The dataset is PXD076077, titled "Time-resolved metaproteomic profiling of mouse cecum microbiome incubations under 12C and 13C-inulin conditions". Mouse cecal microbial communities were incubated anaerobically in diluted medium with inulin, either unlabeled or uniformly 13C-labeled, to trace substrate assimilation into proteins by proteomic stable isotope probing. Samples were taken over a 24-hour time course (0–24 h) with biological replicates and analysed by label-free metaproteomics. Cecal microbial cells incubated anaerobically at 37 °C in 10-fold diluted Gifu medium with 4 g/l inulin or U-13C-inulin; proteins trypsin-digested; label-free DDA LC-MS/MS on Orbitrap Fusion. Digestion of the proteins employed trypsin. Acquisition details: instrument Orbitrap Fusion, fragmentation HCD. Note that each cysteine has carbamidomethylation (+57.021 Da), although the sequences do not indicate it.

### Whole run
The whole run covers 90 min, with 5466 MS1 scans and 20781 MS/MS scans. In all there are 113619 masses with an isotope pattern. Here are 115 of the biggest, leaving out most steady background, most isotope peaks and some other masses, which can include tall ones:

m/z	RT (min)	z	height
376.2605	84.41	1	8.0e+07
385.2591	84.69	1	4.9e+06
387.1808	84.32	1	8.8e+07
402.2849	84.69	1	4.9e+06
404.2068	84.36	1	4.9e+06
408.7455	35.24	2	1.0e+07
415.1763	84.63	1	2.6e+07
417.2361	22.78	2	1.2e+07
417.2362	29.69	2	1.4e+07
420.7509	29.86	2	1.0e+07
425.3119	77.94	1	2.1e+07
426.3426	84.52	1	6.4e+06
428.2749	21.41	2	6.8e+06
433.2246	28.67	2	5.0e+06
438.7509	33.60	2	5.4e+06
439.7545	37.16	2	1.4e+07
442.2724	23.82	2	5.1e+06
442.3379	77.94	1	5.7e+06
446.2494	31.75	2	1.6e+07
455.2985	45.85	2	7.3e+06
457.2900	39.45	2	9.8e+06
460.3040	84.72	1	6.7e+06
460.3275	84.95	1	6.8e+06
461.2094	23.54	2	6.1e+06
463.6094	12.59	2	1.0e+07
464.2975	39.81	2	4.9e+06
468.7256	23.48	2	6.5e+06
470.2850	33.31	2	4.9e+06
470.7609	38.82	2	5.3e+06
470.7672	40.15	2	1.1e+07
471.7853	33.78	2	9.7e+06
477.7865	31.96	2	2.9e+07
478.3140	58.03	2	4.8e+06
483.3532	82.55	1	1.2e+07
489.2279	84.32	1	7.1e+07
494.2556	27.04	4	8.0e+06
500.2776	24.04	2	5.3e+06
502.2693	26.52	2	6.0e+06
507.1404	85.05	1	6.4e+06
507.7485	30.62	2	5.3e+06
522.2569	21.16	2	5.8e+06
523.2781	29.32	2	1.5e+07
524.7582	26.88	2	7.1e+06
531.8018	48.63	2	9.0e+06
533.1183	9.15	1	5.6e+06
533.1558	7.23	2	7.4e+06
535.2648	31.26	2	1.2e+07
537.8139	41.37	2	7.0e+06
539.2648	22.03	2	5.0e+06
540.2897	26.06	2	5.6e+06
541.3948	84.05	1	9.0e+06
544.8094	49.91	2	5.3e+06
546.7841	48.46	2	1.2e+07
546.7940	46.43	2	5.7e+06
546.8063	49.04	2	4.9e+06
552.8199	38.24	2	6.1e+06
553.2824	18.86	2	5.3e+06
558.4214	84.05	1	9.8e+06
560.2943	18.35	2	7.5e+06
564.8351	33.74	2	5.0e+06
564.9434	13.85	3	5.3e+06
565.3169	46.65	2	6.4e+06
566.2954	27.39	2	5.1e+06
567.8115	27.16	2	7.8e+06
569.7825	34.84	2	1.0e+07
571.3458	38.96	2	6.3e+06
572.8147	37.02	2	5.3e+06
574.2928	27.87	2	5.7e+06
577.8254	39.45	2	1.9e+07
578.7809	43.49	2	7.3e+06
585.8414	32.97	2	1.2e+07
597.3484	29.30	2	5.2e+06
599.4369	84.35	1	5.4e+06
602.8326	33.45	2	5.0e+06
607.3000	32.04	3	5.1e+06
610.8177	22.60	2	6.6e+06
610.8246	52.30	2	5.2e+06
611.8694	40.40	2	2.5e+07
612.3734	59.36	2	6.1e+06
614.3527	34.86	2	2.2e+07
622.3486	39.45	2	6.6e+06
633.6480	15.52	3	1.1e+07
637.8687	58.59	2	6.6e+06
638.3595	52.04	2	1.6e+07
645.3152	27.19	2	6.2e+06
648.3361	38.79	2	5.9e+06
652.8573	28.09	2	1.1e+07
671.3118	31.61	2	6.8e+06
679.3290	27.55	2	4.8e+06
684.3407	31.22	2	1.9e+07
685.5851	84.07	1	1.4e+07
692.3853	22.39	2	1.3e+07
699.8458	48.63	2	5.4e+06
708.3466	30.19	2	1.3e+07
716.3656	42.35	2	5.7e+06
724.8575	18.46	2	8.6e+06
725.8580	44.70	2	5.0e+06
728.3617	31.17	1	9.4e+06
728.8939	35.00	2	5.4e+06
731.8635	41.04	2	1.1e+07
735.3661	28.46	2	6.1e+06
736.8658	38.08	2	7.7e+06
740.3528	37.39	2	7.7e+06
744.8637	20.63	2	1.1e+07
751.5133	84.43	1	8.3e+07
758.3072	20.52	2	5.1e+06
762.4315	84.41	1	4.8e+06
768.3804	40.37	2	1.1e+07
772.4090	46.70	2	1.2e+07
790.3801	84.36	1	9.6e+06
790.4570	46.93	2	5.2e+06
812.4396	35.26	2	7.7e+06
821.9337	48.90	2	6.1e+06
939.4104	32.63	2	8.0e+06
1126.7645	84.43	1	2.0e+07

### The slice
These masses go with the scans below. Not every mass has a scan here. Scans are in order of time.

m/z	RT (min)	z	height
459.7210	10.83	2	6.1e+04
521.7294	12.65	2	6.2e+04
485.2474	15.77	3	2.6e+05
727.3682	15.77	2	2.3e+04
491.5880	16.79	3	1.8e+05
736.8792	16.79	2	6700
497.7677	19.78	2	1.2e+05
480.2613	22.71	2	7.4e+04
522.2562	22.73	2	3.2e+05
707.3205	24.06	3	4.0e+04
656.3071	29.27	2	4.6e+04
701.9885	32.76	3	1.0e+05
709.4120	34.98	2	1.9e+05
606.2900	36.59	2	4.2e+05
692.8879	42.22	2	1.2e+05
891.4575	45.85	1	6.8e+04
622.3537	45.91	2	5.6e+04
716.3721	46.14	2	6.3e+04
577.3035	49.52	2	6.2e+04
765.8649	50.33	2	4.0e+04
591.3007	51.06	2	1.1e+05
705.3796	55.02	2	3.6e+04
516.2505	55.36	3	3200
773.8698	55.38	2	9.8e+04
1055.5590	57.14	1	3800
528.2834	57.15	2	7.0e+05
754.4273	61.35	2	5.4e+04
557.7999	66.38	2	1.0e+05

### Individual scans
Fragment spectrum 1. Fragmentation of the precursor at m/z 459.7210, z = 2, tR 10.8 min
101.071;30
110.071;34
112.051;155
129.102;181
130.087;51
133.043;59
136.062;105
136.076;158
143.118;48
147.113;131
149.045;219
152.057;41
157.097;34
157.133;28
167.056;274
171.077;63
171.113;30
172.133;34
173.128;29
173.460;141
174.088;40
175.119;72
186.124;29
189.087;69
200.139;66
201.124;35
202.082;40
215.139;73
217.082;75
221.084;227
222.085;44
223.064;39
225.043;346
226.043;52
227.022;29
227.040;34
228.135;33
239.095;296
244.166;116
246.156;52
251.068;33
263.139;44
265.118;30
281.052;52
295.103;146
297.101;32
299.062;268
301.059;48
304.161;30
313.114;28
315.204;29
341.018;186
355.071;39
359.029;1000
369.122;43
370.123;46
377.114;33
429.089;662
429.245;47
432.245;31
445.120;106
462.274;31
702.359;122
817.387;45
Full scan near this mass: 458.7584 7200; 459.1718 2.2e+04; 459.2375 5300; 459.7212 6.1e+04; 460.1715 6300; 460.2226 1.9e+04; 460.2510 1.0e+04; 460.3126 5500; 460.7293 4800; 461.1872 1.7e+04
Annotated peaks: y1 147.113; y2 244.166; y3 315.204; y4 429.245; y6 702.359; y7 817.387; b2 217.082; b3 377.114; y1-H2O 129.102; y1-NH3 130.087; a2 189.087; Imm-C(cam) 133.043
Best hit: TDCLNAPK
ID confidence: 90%

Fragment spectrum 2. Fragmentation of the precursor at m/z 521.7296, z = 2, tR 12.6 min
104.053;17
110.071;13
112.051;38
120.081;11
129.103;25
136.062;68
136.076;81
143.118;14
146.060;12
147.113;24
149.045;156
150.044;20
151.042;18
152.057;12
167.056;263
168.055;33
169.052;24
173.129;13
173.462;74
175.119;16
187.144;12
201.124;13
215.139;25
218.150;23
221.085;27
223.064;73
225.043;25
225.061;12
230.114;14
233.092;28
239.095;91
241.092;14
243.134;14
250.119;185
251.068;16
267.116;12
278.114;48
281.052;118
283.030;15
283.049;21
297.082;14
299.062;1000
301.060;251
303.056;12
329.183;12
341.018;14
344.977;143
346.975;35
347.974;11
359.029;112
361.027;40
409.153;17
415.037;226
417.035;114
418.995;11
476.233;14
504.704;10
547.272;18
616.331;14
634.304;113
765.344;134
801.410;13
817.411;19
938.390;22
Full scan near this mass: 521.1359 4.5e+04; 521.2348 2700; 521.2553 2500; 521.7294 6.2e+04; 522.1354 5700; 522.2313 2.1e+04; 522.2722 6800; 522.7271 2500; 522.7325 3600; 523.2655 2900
Annotated peaks: y1 147.113; y2 218.150; y4 476.233; y5 547.272; y6 634.304; b3 409.153; y1-H2O 129.103; y2-NH3 201.124; y3-H2O 329.183; Imm-M 104.053; Imm-F 120.081
Best hit: NFM(ox)SAEEAK
ID confidence: 80%

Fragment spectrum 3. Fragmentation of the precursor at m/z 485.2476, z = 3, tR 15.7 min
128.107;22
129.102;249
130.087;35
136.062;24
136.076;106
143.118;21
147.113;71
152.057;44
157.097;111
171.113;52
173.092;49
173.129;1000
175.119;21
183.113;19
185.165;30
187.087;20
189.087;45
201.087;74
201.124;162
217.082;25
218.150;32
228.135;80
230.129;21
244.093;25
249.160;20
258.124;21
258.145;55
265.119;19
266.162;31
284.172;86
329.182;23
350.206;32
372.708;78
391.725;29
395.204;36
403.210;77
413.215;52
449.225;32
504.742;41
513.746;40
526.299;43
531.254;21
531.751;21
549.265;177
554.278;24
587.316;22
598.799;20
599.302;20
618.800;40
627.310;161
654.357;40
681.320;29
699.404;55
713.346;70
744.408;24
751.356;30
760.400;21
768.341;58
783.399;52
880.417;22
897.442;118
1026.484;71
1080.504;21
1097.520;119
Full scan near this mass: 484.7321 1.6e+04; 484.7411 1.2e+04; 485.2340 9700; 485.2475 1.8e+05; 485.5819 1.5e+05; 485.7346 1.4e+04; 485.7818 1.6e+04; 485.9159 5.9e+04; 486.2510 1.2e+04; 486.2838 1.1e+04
Annotated peaks: y1 147.113; y2 284.172; y3 413.215; y4 526.299; y5 654.357; y6 783.399; y7 897.442; y7(2+) 449.225; y8 1026.484; y8(2+) 513.746; y9 1097.520; y9(2+) 549.265; y10(2+) 598.799; y11(2+) 627.310; b2 201.124; b3 258.145; y1-H2O 129.102; y1-NH3 130.087; y2-H2O 266.162; y3-H2O 395.204; y7-NH3 880.417; y8-H2O(2+) 504.742; y9-NH3 1080.504; y11-NH3(2+) 618.800; b2-H2O 183.113; a2 173.129; internal-IG-CO 143.118; internal-GV 157.097; internal-IG 171.113; internal-AE-CO 173.092; internal-AE 201.087; internal-GVA 228.135; internal-EN 244.093; y10(2+)+i 599.302
Best hit: SIGVAENEQIEHK
ID confidence: 99%

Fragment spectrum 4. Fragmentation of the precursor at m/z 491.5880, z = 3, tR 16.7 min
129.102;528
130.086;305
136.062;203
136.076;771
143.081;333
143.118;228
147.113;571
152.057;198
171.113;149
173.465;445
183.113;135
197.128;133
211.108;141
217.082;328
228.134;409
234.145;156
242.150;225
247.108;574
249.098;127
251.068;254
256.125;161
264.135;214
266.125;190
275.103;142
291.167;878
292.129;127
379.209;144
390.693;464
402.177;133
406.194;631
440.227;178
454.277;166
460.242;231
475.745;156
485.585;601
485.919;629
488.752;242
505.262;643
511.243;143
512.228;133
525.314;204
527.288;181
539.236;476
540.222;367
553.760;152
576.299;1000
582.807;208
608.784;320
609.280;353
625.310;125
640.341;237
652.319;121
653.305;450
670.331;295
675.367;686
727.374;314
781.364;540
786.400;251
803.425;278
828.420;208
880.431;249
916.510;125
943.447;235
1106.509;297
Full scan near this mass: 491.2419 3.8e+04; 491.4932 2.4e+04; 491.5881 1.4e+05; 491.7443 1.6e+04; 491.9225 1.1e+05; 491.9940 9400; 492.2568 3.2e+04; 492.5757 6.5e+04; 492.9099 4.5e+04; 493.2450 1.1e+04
Annotated peaks: y1 147.113; y2 234.145; y3 291.167; y4 406.194; y5 505.262; y6 576.299; y7 675.367; y8 803.425; y9 916.510; y10(2+) 527.288; b2 292.129; b5 670.331; y1-H2O 129.102; y1-NH3 130.086; y8-NH3 786.400; y11-NH3(2+) 582.807; b2-NH3 275.103; b3-H2O 402.177; b4-H2O 539.236; b4-NH3 540.222; b5-H2O 652.319; b5-NH3 653.305; b6-NH3 781.364; b6-H2O(2+) 390.693; b7-NH3 880.431; b7-H2O(2+) 440.227; b8-H2O(2+) 475.745; a2 264.135; parent-H2O(3+) 485.585; internal-VA-CO 143.118; internal-VA 171.113; internal-QV 228.134; internal-IQ 242.150; internal-QH 266.125; internal-QHI 379.209; Imm-Y 136.076; parent-H2O(3+)+i 485.919
Best hit: QYQHIQVAVDGSK
ID confidence: 99%

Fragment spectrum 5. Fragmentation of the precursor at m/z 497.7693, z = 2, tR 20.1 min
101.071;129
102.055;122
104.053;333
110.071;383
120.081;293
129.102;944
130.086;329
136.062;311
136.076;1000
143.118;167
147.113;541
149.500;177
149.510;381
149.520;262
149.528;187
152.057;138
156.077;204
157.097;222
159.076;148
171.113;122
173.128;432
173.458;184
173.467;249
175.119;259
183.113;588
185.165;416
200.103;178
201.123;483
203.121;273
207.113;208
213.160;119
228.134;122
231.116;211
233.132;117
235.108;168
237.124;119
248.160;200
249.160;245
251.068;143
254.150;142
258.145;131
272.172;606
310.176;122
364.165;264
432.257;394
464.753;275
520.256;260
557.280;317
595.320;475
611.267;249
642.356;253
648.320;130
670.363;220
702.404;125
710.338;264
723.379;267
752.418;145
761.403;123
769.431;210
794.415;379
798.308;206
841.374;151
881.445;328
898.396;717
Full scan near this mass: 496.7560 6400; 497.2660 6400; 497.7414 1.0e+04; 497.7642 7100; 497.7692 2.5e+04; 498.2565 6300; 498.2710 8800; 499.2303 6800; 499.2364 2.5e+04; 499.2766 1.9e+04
Annotated peaks: y1 175.119; y6 723.379; y7 794.415; y8 881.445; b2 201.123; b2-H2O 183.113; b3-H2O 254.150; a2 173.128; Imm-F 120.081
Best hit: ISASFSNLR
ID confidence: 70%

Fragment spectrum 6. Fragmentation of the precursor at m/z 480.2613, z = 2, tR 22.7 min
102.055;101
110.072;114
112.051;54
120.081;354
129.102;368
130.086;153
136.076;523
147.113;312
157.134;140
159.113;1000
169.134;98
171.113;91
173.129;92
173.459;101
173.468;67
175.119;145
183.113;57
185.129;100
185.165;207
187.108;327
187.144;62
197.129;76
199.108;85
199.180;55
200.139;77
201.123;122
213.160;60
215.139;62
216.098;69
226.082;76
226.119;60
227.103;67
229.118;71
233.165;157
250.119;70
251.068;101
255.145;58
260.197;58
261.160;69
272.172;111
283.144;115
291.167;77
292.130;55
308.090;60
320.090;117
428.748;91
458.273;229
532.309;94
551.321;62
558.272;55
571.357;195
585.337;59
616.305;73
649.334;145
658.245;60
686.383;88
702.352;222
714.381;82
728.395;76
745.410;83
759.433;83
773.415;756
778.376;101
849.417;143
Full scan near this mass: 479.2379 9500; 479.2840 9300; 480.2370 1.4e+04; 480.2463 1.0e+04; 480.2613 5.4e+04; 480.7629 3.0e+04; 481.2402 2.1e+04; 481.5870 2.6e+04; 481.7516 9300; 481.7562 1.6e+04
Annotated peaks: y1 175.119; y2 272.172; y4 458.273; y5 571.357; y6 686.383; y7 773.415; b2 187.108; y2-NH3 255.145; a2 159.113
Best hit: SVSDLSVPR
ID confidence: 99%

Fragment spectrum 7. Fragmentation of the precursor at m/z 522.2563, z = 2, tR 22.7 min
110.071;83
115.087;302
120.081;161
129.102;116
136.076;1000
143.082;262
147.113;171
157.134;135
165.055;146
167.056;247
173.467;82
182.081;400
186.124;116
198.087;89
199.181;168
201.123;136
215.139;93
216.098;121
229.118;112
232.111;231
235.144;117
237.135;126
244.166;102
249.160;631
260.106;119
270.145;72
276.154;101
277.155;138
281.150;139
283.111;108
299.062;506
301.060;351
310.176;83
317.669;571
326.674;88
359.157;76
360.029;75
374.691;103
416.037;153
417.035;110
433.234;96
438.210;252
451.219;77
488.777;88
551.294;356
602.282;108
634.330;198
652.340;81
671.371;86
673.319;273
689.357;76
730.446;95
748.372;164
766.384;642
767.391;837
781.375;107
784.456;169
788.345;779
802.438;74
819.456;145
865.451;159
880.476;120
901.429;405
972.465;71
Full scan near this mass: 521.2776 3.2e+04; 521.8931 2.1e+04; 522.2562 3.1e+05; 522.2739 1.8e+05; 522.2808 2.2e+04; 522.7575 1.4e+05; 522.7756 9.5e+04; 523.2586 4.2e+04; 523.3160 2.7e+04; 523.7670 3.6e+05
Annotated peaks: y1 147.113; y2 276.154; y4 602.282; y5 673.319; y6 788.345; y7 901.429; y7(2+) 451.219; y8 972.465; b2 143.082; y1-H2O 129.102; a2 115.087; Imm-Y 136.076
Best hit: AAIDAYYEK
ID confidence: 99%

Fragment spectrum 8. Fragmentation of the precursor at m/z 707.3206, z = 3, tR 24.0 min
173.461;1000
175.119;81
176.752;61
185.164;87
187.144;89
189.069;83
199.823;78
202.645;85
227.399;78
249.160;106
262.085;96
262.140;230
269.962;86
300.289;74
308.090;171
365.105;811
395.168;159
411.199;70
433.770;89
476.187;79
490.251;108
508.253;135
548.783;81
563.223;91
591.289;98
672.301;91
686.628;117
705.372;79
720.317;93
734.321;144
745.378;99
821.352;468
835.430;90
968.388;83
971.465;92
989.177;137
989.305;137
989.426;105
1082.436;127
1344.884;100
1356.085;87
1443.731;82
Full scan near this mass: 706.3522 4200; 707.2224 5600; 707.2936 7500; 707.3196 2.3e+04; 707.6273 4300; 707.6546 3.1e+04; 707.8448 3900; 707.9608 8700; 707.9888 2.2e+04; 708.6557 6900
Annotated peaks: y2 262.140; y4 490.251; y6 734.321; y7 821.352; y8 968.388; y9 1082.436; b3 395.168; b4 508.253; y8-NH3(2+) 476.187; b5-H2O 591.289
Best hit: EQHITITAGSNM(ox)SDEDIDK
ID confidence: 90%

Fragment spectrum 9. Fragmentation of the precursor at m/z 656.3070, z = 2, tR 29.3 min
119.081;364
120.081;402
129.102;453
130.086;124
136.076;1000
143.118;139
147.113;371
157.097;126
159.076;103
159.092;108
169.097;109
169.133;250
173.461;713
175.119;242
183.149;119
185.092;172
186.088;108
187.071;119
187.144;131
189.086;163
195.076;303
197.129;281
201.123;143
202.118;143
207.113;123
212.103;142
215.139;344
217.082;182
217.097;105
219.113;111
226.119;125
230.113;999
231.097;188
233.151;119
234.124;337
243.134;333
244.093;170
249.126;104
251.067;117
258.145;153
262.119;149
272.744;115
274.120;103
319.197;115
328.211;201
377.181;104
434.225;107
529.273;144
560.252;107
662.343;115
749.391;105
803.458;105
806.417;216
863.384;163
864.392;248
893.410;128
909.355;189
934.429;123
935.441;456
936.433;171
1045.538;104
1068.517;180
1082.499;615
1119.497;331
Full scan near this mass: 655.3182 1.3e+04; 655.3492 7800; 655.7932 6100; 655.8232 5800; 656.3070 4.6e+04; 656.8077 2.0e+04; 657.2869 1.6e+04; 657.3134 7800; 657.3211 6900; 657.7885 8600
Annotated peaks: y1 147.113; y3 319.197; y4 434.225; y8 864.392; y9 935.441; y10 1082.499; b2 230.113; b3 377.181; y1-H2O 129.102; y1-NH3 130.086; b2-H2O 212.103; a2 202.118; Imm-F 120.081
Best hit: TQFASDLDDATK
ID confidence: 99%

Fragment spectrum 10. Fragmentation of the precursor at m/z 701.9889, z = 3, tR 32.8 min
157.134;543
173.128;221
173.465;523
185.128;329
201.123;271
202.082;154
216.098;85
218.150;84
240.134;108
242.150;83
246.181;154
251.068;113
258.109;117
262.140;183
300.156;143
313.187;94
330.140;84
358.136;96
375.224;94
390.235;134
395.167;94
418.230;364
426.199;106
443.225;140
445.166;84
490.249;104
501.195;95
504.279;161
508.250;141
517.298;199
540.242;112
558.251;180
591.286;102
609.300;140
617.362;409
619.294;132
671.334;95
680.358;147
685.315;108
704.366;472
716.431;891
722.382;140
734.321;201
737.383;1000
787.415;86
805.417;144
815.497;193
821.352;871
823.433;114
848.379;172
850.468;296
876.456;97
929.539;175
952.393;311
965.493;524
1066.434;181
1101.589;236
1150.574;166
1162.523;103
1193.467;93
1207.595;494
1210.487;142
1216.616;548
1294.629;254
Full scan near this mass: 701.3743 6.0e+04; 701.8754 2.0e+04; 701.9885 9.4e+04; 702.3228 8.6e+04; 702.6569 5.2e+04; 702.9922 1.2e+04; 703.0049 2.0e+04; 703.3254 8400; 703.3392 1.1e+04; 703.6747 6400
Against scan 8, the neutral mass is about 16.00 Da lighter. The peaks in common include scan 8's b3, b4, y2, y4, y6 and y7. Shifted by that mass: that scan's y8 to 952.393, y9 to 1066.434.
Annotated peaks: y2 262.140; y3 375.224; y4 490.249; y5 619.294; y6 734.321; y7 821.352; y8 952.393; y9 1066.434; y11 1210.487; b2 258.109; b3 395.167; b4 508.250; b5 609.300; b6 722.382; b7 823.433; y11-NH3 1193.467; b5-H2O 591.286; b6-H2O 704.366; b7-H2O 805.417; b8-H2O 876.456; internal-AGS 216.098; internal-AGSN 330.140
Best hit: EQHITITAGSNMSDEDIDK
ID confidence: 99%

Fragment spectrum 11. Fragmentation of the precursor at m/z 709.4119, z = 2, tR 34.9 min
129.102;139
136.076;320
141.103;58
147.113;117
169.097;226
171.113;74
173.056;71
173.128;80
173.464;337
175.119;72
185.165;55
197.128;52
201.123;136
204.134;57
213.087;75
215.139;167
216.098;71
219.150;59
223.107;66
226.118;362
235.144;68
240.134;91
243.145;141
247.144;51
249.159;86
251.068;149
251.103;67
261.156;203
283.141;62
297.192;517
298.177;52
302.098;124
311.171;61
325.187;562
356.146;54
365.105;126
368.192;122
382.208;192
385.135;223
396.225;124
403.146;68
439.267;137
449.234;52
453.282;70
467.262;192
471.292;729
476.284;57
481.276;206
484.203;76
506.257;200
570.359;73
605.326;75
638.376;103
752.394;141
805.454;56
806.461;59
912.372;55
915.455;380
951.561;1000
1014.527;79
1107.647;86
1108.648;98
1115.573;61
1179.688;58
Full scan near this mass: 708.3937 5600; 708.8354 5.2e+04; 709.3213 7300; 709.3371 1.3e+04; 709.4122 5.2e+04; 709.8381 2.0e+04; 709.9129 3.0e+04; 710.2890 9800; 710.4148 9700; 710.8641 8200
Annotated peaks: y1 147.113; y2 261.156; y4 471.292; y5 570.359; y9 951.561; y9(2+) 476.284; y11 1107.647; y13(2+) 638.376; b3 240.134; b4 311.171; b5 368.192; b6 467.262; y1-H2O 129.102; y2-H2O 243.145; y4-H2O 453.282; a6 439.267; internal-PAG 226.118; internal-PAN 283.141; internal-PIN 325.187; internal-VPAN 382.208; internal-PANVV 481.276; y11+i 1108.648
Best hit: AAPAGVPANVVPINK
ID confidence: 99%

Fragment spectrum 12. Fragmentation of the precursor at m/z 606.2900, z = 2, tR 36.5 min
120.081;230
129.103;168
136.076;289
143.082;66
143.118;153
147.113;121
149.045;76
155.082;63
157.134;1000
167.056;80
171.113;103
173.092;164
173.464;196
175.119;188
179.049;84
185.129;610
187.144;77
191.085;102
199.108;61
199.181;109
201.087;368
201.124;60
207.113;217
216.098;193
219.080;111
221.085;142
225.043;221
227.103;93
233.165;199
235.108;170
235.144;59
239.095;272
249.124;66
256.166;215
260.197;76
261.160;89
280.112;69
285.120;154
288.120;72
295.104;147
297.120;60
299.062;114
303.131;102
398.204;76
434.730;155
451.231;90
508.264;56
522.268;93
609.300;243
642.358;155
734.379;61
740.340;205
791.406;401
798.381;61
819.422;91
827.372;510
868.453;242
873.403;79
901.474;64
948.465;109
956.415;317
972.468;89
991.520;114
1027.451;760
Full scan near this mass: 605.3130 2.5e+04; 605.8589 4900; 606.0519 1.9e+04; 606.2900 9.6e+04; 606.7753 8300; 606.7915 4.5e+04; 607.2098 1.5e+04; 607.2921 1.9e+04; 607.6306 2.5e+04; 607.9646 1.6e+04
Annotated peaks: y1 175.119; y3 451.231; y4 522.268; y5 609.300; y6 740.340; y7 827.372; y8 956.415; y9 1027.451; b2 185.129; b3 256.166; a2 157.134; internal-AES 288.120; Imm-F 120.081
Best hit: ALAESMSAFER
ID confidence: 99%

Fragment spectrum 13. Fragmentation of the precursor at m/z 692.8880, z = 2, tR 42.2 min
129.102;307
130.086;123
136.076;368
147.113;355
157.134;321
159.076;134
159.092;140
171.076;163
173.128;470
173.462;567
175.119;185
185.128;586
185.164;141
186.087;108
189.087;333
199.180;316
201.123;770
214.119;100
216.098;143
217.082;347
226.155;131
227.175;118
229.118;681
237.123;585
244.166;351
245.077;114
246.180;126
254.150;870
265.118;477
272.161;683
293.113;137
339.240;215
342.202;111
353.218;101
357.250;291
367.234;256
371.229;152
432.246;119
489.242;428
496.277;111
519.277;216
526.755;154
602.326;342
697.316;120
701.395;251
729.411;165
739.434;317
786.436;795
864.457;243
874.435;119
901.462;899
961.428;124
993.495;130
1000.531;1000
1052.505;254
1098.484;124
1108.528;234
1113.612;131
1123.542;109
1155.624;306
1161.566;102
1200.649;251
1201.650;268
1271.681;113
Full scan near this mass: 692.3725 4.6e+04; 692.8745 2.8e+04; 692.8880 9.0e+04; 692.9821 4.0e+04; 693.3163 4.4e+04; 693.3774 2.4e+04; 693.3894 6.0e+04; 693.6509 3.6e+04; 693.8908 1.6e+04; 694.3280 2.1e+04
Annotated peaks: y1 147.113; y2 246.180; y4 432.246; y5 519.277; y7 729.411; y8 786.436; y9 901.462; y10 1000.531; y11 1113.612; y12 1200.649; y13 1271.681; b2 185.128; b3 272.161; y1-H2O 129.102; y1-NH3 130.086; b3-H2O 254.150; b4-H2O 367.234; a2 157.134; a3 244.166; internal-ASIV 371.229; y12+i 1201.650
Best hit: IASIVDGPISGEVK
ID confidence: 99%

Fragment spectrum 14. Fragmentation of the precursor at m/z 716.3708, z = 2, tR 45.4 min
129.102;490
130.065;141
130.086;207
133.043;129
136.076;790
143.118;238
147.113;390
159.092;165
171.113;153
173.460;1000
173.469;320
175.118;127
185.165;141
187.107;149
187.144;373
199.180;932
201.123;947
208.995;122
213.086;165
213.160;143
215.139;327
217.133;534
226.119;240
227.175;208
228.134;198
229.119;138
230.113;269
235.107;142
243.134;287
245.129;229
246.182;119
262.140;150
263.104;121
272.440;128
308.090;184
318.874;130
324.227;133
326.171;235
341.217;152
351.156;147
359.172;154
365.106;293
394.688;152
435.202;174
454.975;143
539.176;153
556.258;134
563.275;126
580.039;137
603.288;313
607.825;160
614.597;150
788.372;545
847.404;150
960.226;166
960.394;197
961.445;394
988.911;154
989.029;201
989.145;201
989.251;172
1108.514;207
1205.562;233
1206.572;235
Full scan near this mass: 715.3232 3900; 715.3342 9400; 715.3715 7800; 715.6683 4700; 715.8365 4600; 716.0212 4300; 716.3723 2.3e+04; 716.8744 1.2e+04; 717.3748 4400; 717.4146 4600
Annotated peaks: none
Best hit: not identified

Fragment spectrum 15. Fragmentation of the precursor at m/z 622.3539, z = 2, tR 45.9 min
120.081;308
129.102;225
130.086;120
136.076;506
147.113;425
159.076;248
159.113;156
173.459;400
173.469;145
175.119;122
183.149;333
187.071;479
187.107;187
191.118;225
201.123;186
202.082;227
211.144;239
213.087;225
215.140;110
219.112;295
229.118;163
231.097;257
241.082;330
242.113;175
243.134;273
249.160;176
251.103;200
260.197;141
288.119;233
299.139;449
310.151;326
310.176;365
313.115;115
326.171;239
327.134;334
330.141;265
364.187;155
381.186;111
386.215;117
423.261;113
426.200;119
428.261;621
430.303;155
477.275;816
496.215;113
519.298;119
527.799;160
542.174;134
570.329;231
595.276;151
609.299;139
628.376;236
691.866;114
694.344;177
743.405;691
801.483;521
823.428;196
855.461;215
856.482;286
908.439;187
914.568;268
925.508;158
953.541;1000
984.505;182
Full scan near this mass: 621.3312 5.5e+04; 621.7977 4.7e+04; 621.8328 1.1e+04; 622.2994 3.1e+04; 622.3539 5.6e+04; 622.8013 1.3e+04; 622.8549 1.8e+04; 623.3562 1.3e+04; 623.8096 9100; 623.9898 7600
Annotated peaks: y1 147.113; y2 260.197; y4 430.303; y8 801.483; y9 914.568; b2 202.082; b3 330.141; b10 984.505; y1-H2O 129.102; y1-NH3 130.086; y11-NH3(2+) 570.329; b3-NH3 313.115; b4-NH3 426.200
Best hit: SNQLSNAVGLLK
ID confidence: 99%

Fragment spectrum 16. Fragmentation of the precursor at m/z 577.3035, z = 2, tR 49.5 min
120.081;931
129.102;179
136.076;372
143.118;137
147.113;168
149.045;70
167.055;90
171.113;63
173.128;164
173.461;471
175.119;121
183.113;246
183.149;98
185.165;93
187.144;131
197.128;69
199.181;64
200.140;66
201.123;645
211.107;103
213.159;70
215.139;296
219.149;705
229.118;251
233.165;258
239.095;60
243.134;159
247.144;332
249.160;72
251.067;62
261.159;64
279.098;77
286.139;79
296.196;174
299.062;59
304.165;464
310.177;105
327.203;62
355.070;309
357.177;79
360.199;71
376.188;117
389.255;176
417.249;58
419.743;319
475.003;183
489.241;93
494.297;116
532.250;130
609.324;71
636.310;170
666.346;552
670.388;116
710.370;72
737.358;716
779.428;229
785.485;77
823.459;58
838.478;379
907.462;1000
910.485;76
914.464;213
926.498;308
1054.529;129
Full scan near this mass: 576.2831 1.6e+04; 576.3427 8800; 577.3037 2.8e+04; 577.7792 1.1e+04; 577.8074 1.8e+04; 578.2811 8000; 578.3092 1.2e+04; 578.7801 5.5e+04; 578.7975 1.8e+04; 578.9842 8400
Annotated peaks: y1 175.119; y3 360.199; y4 489.241; y5 636.310; y6 737.358; y8 907.462; y9 1054.529; b2 247.144; b3 304.165; b4 417.249; a2 219.149; a4 389.255; Imm-F 120.081
Best hit: VFGITFEQGR
ID confidence: 99%

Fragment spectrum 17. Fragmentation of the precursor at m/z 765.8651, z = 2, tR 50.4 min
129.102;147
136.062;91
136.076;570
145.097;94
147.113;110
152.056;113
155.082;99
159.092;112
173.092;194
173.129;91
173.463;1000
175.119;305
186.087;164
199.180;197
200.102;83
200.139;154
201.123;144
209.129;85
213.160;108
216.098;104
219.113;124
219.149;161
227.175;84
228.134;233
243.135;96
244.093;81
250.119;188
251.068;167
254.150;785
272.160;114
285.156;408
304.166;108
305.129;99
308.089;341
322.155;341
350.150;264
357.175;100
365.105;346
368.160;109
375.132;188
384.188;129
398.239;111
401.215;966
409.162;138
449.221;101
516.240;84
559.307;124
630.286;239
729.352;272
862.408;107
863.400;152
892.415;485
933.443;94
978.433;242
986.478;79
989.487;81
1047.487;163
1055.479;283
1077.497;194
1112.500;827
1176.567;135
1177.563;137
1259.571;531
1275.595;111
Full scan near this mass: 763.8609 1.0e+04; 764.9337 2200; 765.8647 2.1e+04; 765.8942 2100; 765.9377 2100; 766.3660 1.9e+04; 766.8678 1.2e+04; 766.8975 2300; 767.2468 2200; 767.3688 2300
Annotated peaks: y1 175.119; y3 401.215; y4 516.240; y5 630.286; y6 729.352; y7 892.415; y8 1055.479; y9 1112.500; y10 1259.571; b2 173.092; b3 272.160; y3-NH3 384.188; b2-H2O 155.082; b3-H2O 254.150; a2 145.097; internal-TV-CO 173.129; internal-TV 201.123; internal-VFG 304.166; internal-FGY 368.160; Imm-Y 136.076
Best hit: ATVFGYYVNDPER
ID confidence: 99%

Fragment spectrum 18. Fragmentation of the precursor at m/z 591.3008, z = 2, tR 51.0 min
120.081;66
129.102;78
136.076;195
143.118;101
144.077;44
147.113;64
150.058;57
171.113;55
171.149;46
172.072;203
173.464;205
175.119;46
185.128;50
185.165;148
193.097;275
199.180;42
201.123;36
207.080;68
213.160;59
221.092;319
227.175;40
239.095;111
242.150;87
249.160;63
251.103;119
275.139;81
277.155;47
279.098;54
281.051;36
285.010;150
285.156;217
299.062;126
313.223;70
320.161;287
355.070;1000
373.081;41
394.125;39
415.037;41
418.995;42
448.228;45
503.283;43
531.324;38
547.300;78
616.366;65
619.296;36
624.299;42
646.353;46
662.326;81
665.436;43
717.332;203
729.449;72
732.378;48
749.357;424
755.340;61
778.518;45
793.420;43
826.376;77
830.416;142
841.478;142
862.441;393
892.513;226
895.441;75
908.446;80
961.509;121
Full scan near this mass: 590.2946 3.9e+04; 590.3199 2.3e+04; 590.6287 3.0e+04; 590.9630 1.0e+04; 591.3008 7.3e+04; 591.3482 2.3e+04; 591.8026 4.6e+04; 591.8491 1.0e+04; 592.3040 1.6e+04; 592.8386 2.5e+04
Annotated peaks: y1 175.119; y3 448.228; y4 547.300; y5 662.326; y6 749.357; y7 862.441; y8 961.509; b2 221.092; b3 320.161; a2 193.097; Imm-Y 136.076
Best hit: GYVISDVWSR
ID confidence: 99%

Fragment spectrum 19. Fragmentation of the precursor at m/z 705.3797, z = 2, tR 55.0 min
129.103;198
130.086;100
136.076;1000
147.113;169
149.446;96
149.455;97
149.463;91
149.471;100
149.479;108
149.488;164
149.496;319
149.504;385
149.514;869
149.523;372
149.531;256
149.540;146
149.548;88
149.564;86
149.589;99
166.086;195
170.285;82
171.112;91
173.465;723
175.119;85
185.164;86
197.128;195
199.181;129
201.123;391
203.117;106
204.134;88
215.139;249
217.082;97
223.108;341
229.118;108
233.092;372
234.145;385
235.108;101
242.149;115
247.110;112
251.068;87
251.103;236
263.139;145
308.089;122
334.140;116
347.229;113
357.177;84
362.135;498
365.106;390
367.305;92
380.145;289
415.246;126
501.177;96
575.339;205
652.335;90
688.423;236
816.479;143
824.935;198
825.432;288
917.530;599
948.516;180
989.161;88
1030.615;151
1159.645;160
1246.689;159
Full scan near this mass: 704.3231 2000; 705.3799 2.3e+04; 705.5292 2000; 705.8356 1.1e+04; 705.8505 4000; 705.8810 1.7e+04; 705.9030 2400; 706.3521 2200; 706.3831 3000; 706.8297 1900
Annotated peaks: y1 147.113; y2 234.145; y3 347.229; y5 575.339; y6 688.423; y7 816.479; y8 917.530; y9 1030.615; y11 1246.689; b2 251.103; b3 380.145; y1-H2O 129.103; y1-NH3 130.086; b2-H2O 233.092; b3-H2O 362.135; a2 223.108; internal-QLD 357.177; Imm-Y 136.076
Best hit: YSELTQLDLISK
ID confidence: 99%

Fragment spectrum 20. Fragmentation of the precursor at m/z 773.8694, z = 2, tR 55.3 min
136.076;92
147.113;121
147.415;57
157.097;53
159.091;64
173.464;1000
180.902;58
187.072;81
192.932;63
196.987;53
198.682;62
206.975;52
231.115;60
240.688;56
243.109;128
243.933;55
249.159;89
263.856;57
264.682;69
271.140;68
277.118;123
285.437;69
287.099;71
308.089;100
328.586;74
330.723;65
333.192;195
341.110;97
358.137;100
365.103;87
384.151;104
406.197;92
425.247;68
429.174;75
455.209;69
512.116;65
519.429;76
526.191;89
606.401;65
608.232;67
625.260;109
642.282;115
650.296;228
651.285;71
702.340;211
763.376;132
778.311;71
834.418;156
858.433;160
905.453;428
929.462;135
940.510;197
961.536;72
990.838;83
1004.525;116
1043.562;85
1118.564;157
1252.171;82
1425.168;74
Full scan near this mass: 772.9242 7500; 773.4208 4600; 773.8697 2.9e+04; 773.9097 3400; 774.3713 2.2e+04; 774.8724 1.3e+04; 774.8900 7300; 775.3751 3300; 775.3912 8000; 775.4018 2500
Annotated peaks: y1 147.113; y2 333.192; y5 650.296; y6 763.376; y7 834.418; y8 905.453; y9 1004.525; y10 1118.564; b3 243.109; b4 358.137; b5 429.174; b7 642.282; b4-NH3 341.110; b6-NH3 526.191; b7-NH3 625.260; internal-GND 287.099; Imm-W 159.091
Best hit: AGNDANVAALGEMWK
ID confidence: 99%

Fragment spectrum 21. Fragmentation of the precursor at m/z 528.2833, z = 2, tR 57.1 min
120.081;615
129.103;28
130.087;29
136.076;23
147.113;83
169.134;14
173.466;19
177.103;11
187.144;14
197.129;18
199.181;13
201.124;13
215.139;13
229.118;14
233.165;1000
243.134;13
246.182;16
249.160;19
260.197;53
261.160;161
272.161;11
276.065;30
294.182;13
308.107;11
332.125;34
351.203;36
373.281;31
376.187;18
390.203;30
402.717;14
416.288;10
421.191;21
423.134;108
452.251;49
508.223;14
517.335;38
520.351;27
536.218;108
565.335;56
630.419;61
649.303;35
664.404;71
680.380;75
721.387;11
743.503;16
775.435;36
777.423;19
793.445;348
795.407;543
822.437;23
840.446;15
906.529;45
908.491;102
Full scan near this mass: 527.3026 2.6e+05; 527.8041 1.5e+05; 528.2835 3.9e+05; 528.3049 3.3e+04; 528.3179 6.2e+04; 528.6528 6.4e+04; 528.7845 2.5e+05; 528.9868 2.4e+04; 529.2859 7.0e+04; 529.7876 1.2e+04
Annotated peaks: y1 147.113; y2 260.197; y3 373.281; y4 520.351; y5 680.380; y6 795.407; y7 908.491; b2 261.160; b3 376.187; b4 536.218; y1-H2O 129.103; y1-NH3 130.087; a2 233.165; a4 508.223; internal-ID-CO 201.124; internal-ID 229.118; internal-DC 276.065; internal-CF 308.107; internal-CFL 421.191; internal-DCF 423.134; Imm-F 120.081
Best hit: FIDCFLIK
ID confidence: 99%

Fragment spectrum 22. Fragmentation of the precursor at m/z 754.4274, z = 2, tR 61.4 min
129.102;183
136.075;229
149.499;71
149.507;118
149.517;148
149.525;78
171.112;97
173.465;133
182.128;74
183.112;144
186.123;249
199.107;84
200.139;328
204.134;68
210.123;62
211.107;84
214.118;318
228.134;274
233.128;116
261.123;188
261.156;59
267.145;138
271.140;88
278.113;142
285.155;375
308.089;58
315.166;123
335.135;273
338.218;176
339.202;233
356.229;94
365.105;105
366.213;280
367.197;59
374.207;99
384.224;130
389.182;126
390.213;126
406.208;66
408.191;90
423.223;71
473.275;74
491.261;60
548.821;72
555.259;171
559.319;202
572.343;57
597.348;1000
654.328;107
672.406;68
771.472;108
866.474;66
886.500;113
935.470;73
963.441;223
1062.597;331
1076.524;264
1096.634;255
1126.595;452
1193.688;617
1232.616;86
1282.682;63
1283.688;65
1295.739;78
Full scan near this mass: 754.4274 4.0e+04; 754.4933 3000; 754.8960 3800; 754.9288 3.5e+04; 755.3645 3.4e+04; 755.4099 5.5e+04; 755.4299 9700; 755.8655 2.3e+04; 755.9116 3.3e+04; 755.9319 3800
Annotated peaks: y5 559.319; y6 672.406; y7 771.472; y8 886.500; y10 1096.634; y10(2+) 548.821; y11 1193.688; y11(2+) 597.348; b2 214.118; b3 315.166; b5-H2O 491.261; a2 186.123; internal-PPID 423.223
Best hit: NVTPPIDVLPSLSR
ID confidence: 99%
Further peaks fit a co-eluting peptide: QVGVPYIVVFM(ox)NK, 2+, precursor 755.41. Ions: b2 228.134; y2 261.156; b3 285.155; b4 384.224; y3 408.191; y4 555.259; y5 654.328; y7 866.474; y9 1126.595; y11 1282.682

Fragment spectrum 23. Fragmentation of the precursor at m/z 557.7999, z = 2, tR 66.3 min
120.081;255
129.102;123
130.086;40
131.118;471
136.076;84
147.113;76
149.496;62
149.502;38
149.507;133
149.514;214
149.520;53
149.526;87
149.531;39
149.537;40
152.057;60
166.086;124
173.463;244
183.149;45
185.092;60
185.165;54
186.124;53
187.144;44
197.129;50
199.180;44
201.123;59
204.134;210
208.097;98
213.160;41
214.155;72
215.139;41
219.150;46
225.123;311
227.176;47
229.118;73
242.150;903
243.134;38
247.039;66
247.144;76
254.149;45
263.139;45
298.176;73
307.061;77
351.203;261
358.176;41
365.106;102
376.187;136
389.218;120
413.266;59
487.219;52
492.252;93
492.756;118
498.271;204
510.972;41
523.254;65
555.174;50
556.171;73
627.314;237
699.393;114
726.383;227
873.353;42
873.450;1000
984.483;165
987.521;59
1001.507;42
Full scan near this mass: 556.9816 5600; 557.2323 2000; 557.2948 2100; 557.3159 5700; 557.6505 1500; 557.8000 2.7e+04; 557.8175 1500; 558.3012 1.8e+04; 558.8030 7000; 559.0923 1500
Annotated peaks: y1 147.113; y2 204.134; y3 351.203; y4 498.271; y5 627.314; y6 726.383; y7 873.450; y8 1001.507; b2 242.150; b3 389.218; y1-H2O 129.102; y1-NH3 130.086; y2-H2O 186.124; y8-NH3 984.483; y8-H2O(2+) 492.252; b2-NH3 225.123; a2 214.155; internal-VE-CO 201.123; internal-FV-CO 219.150; internal-VE 229.118; internal-FV 247.144; internal-FVE-H2O 358.176; internal-FVE 376.187; internal-FVEF 523.254; Imm-F 120.081
Best hit: LQFVEFFGK
ID confidence: 99%

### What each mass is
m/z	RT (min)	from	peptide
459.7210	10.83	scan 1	TDCLNAPK
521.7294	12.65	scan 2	NFM(ox)SAEEAK (uncertain)
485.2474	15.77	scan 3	SIGVAENEQIEHK
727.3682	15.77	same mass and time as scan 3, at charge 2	SIGVAENEQIEHK
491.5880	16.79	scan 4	QYQHIQVAVDGSK
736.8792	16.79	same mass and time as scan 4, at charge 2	QYQHIQVAVDGSK
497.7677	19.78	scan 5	ISASFSNLR (uncertain)
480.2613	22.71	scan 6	SVSDLSVPR
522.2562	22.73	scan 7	AAIDAYYEK
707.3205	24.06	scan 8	EQHITITAGSNM(ox)SDEDIDK
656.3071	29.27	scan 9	TQFASDLDDATK
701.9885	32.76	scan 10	EQHITITAGSNMSDEDIDK
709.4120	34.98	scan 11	AAPAGVPANVVPINK
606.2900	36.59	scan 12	ALAESMSAFER
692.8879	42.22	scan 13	IASIVDGPISGEVK
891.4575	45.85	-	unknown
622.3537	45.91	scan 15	SNQLSNAVGLLK
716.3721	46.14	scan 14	unknown
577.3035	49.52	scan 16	VFGITFEQGR
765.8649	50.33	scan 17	ATVFGYYVNDPER
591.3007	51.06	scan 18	GYVISDVWSR
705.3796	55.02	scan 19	YSELTQLDLISK
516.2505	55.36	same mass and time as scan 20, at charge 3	AGNDANVAALGEMWK
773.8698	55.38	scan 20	AGNDANVAALGEMWK
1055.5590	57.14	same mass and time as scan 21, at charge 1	FIDCFLIK
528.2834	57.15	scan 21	FIDCFLIK
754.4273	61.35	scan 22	NVTPPIDVLPSLSR
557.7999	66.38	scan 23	LQFVEFFGK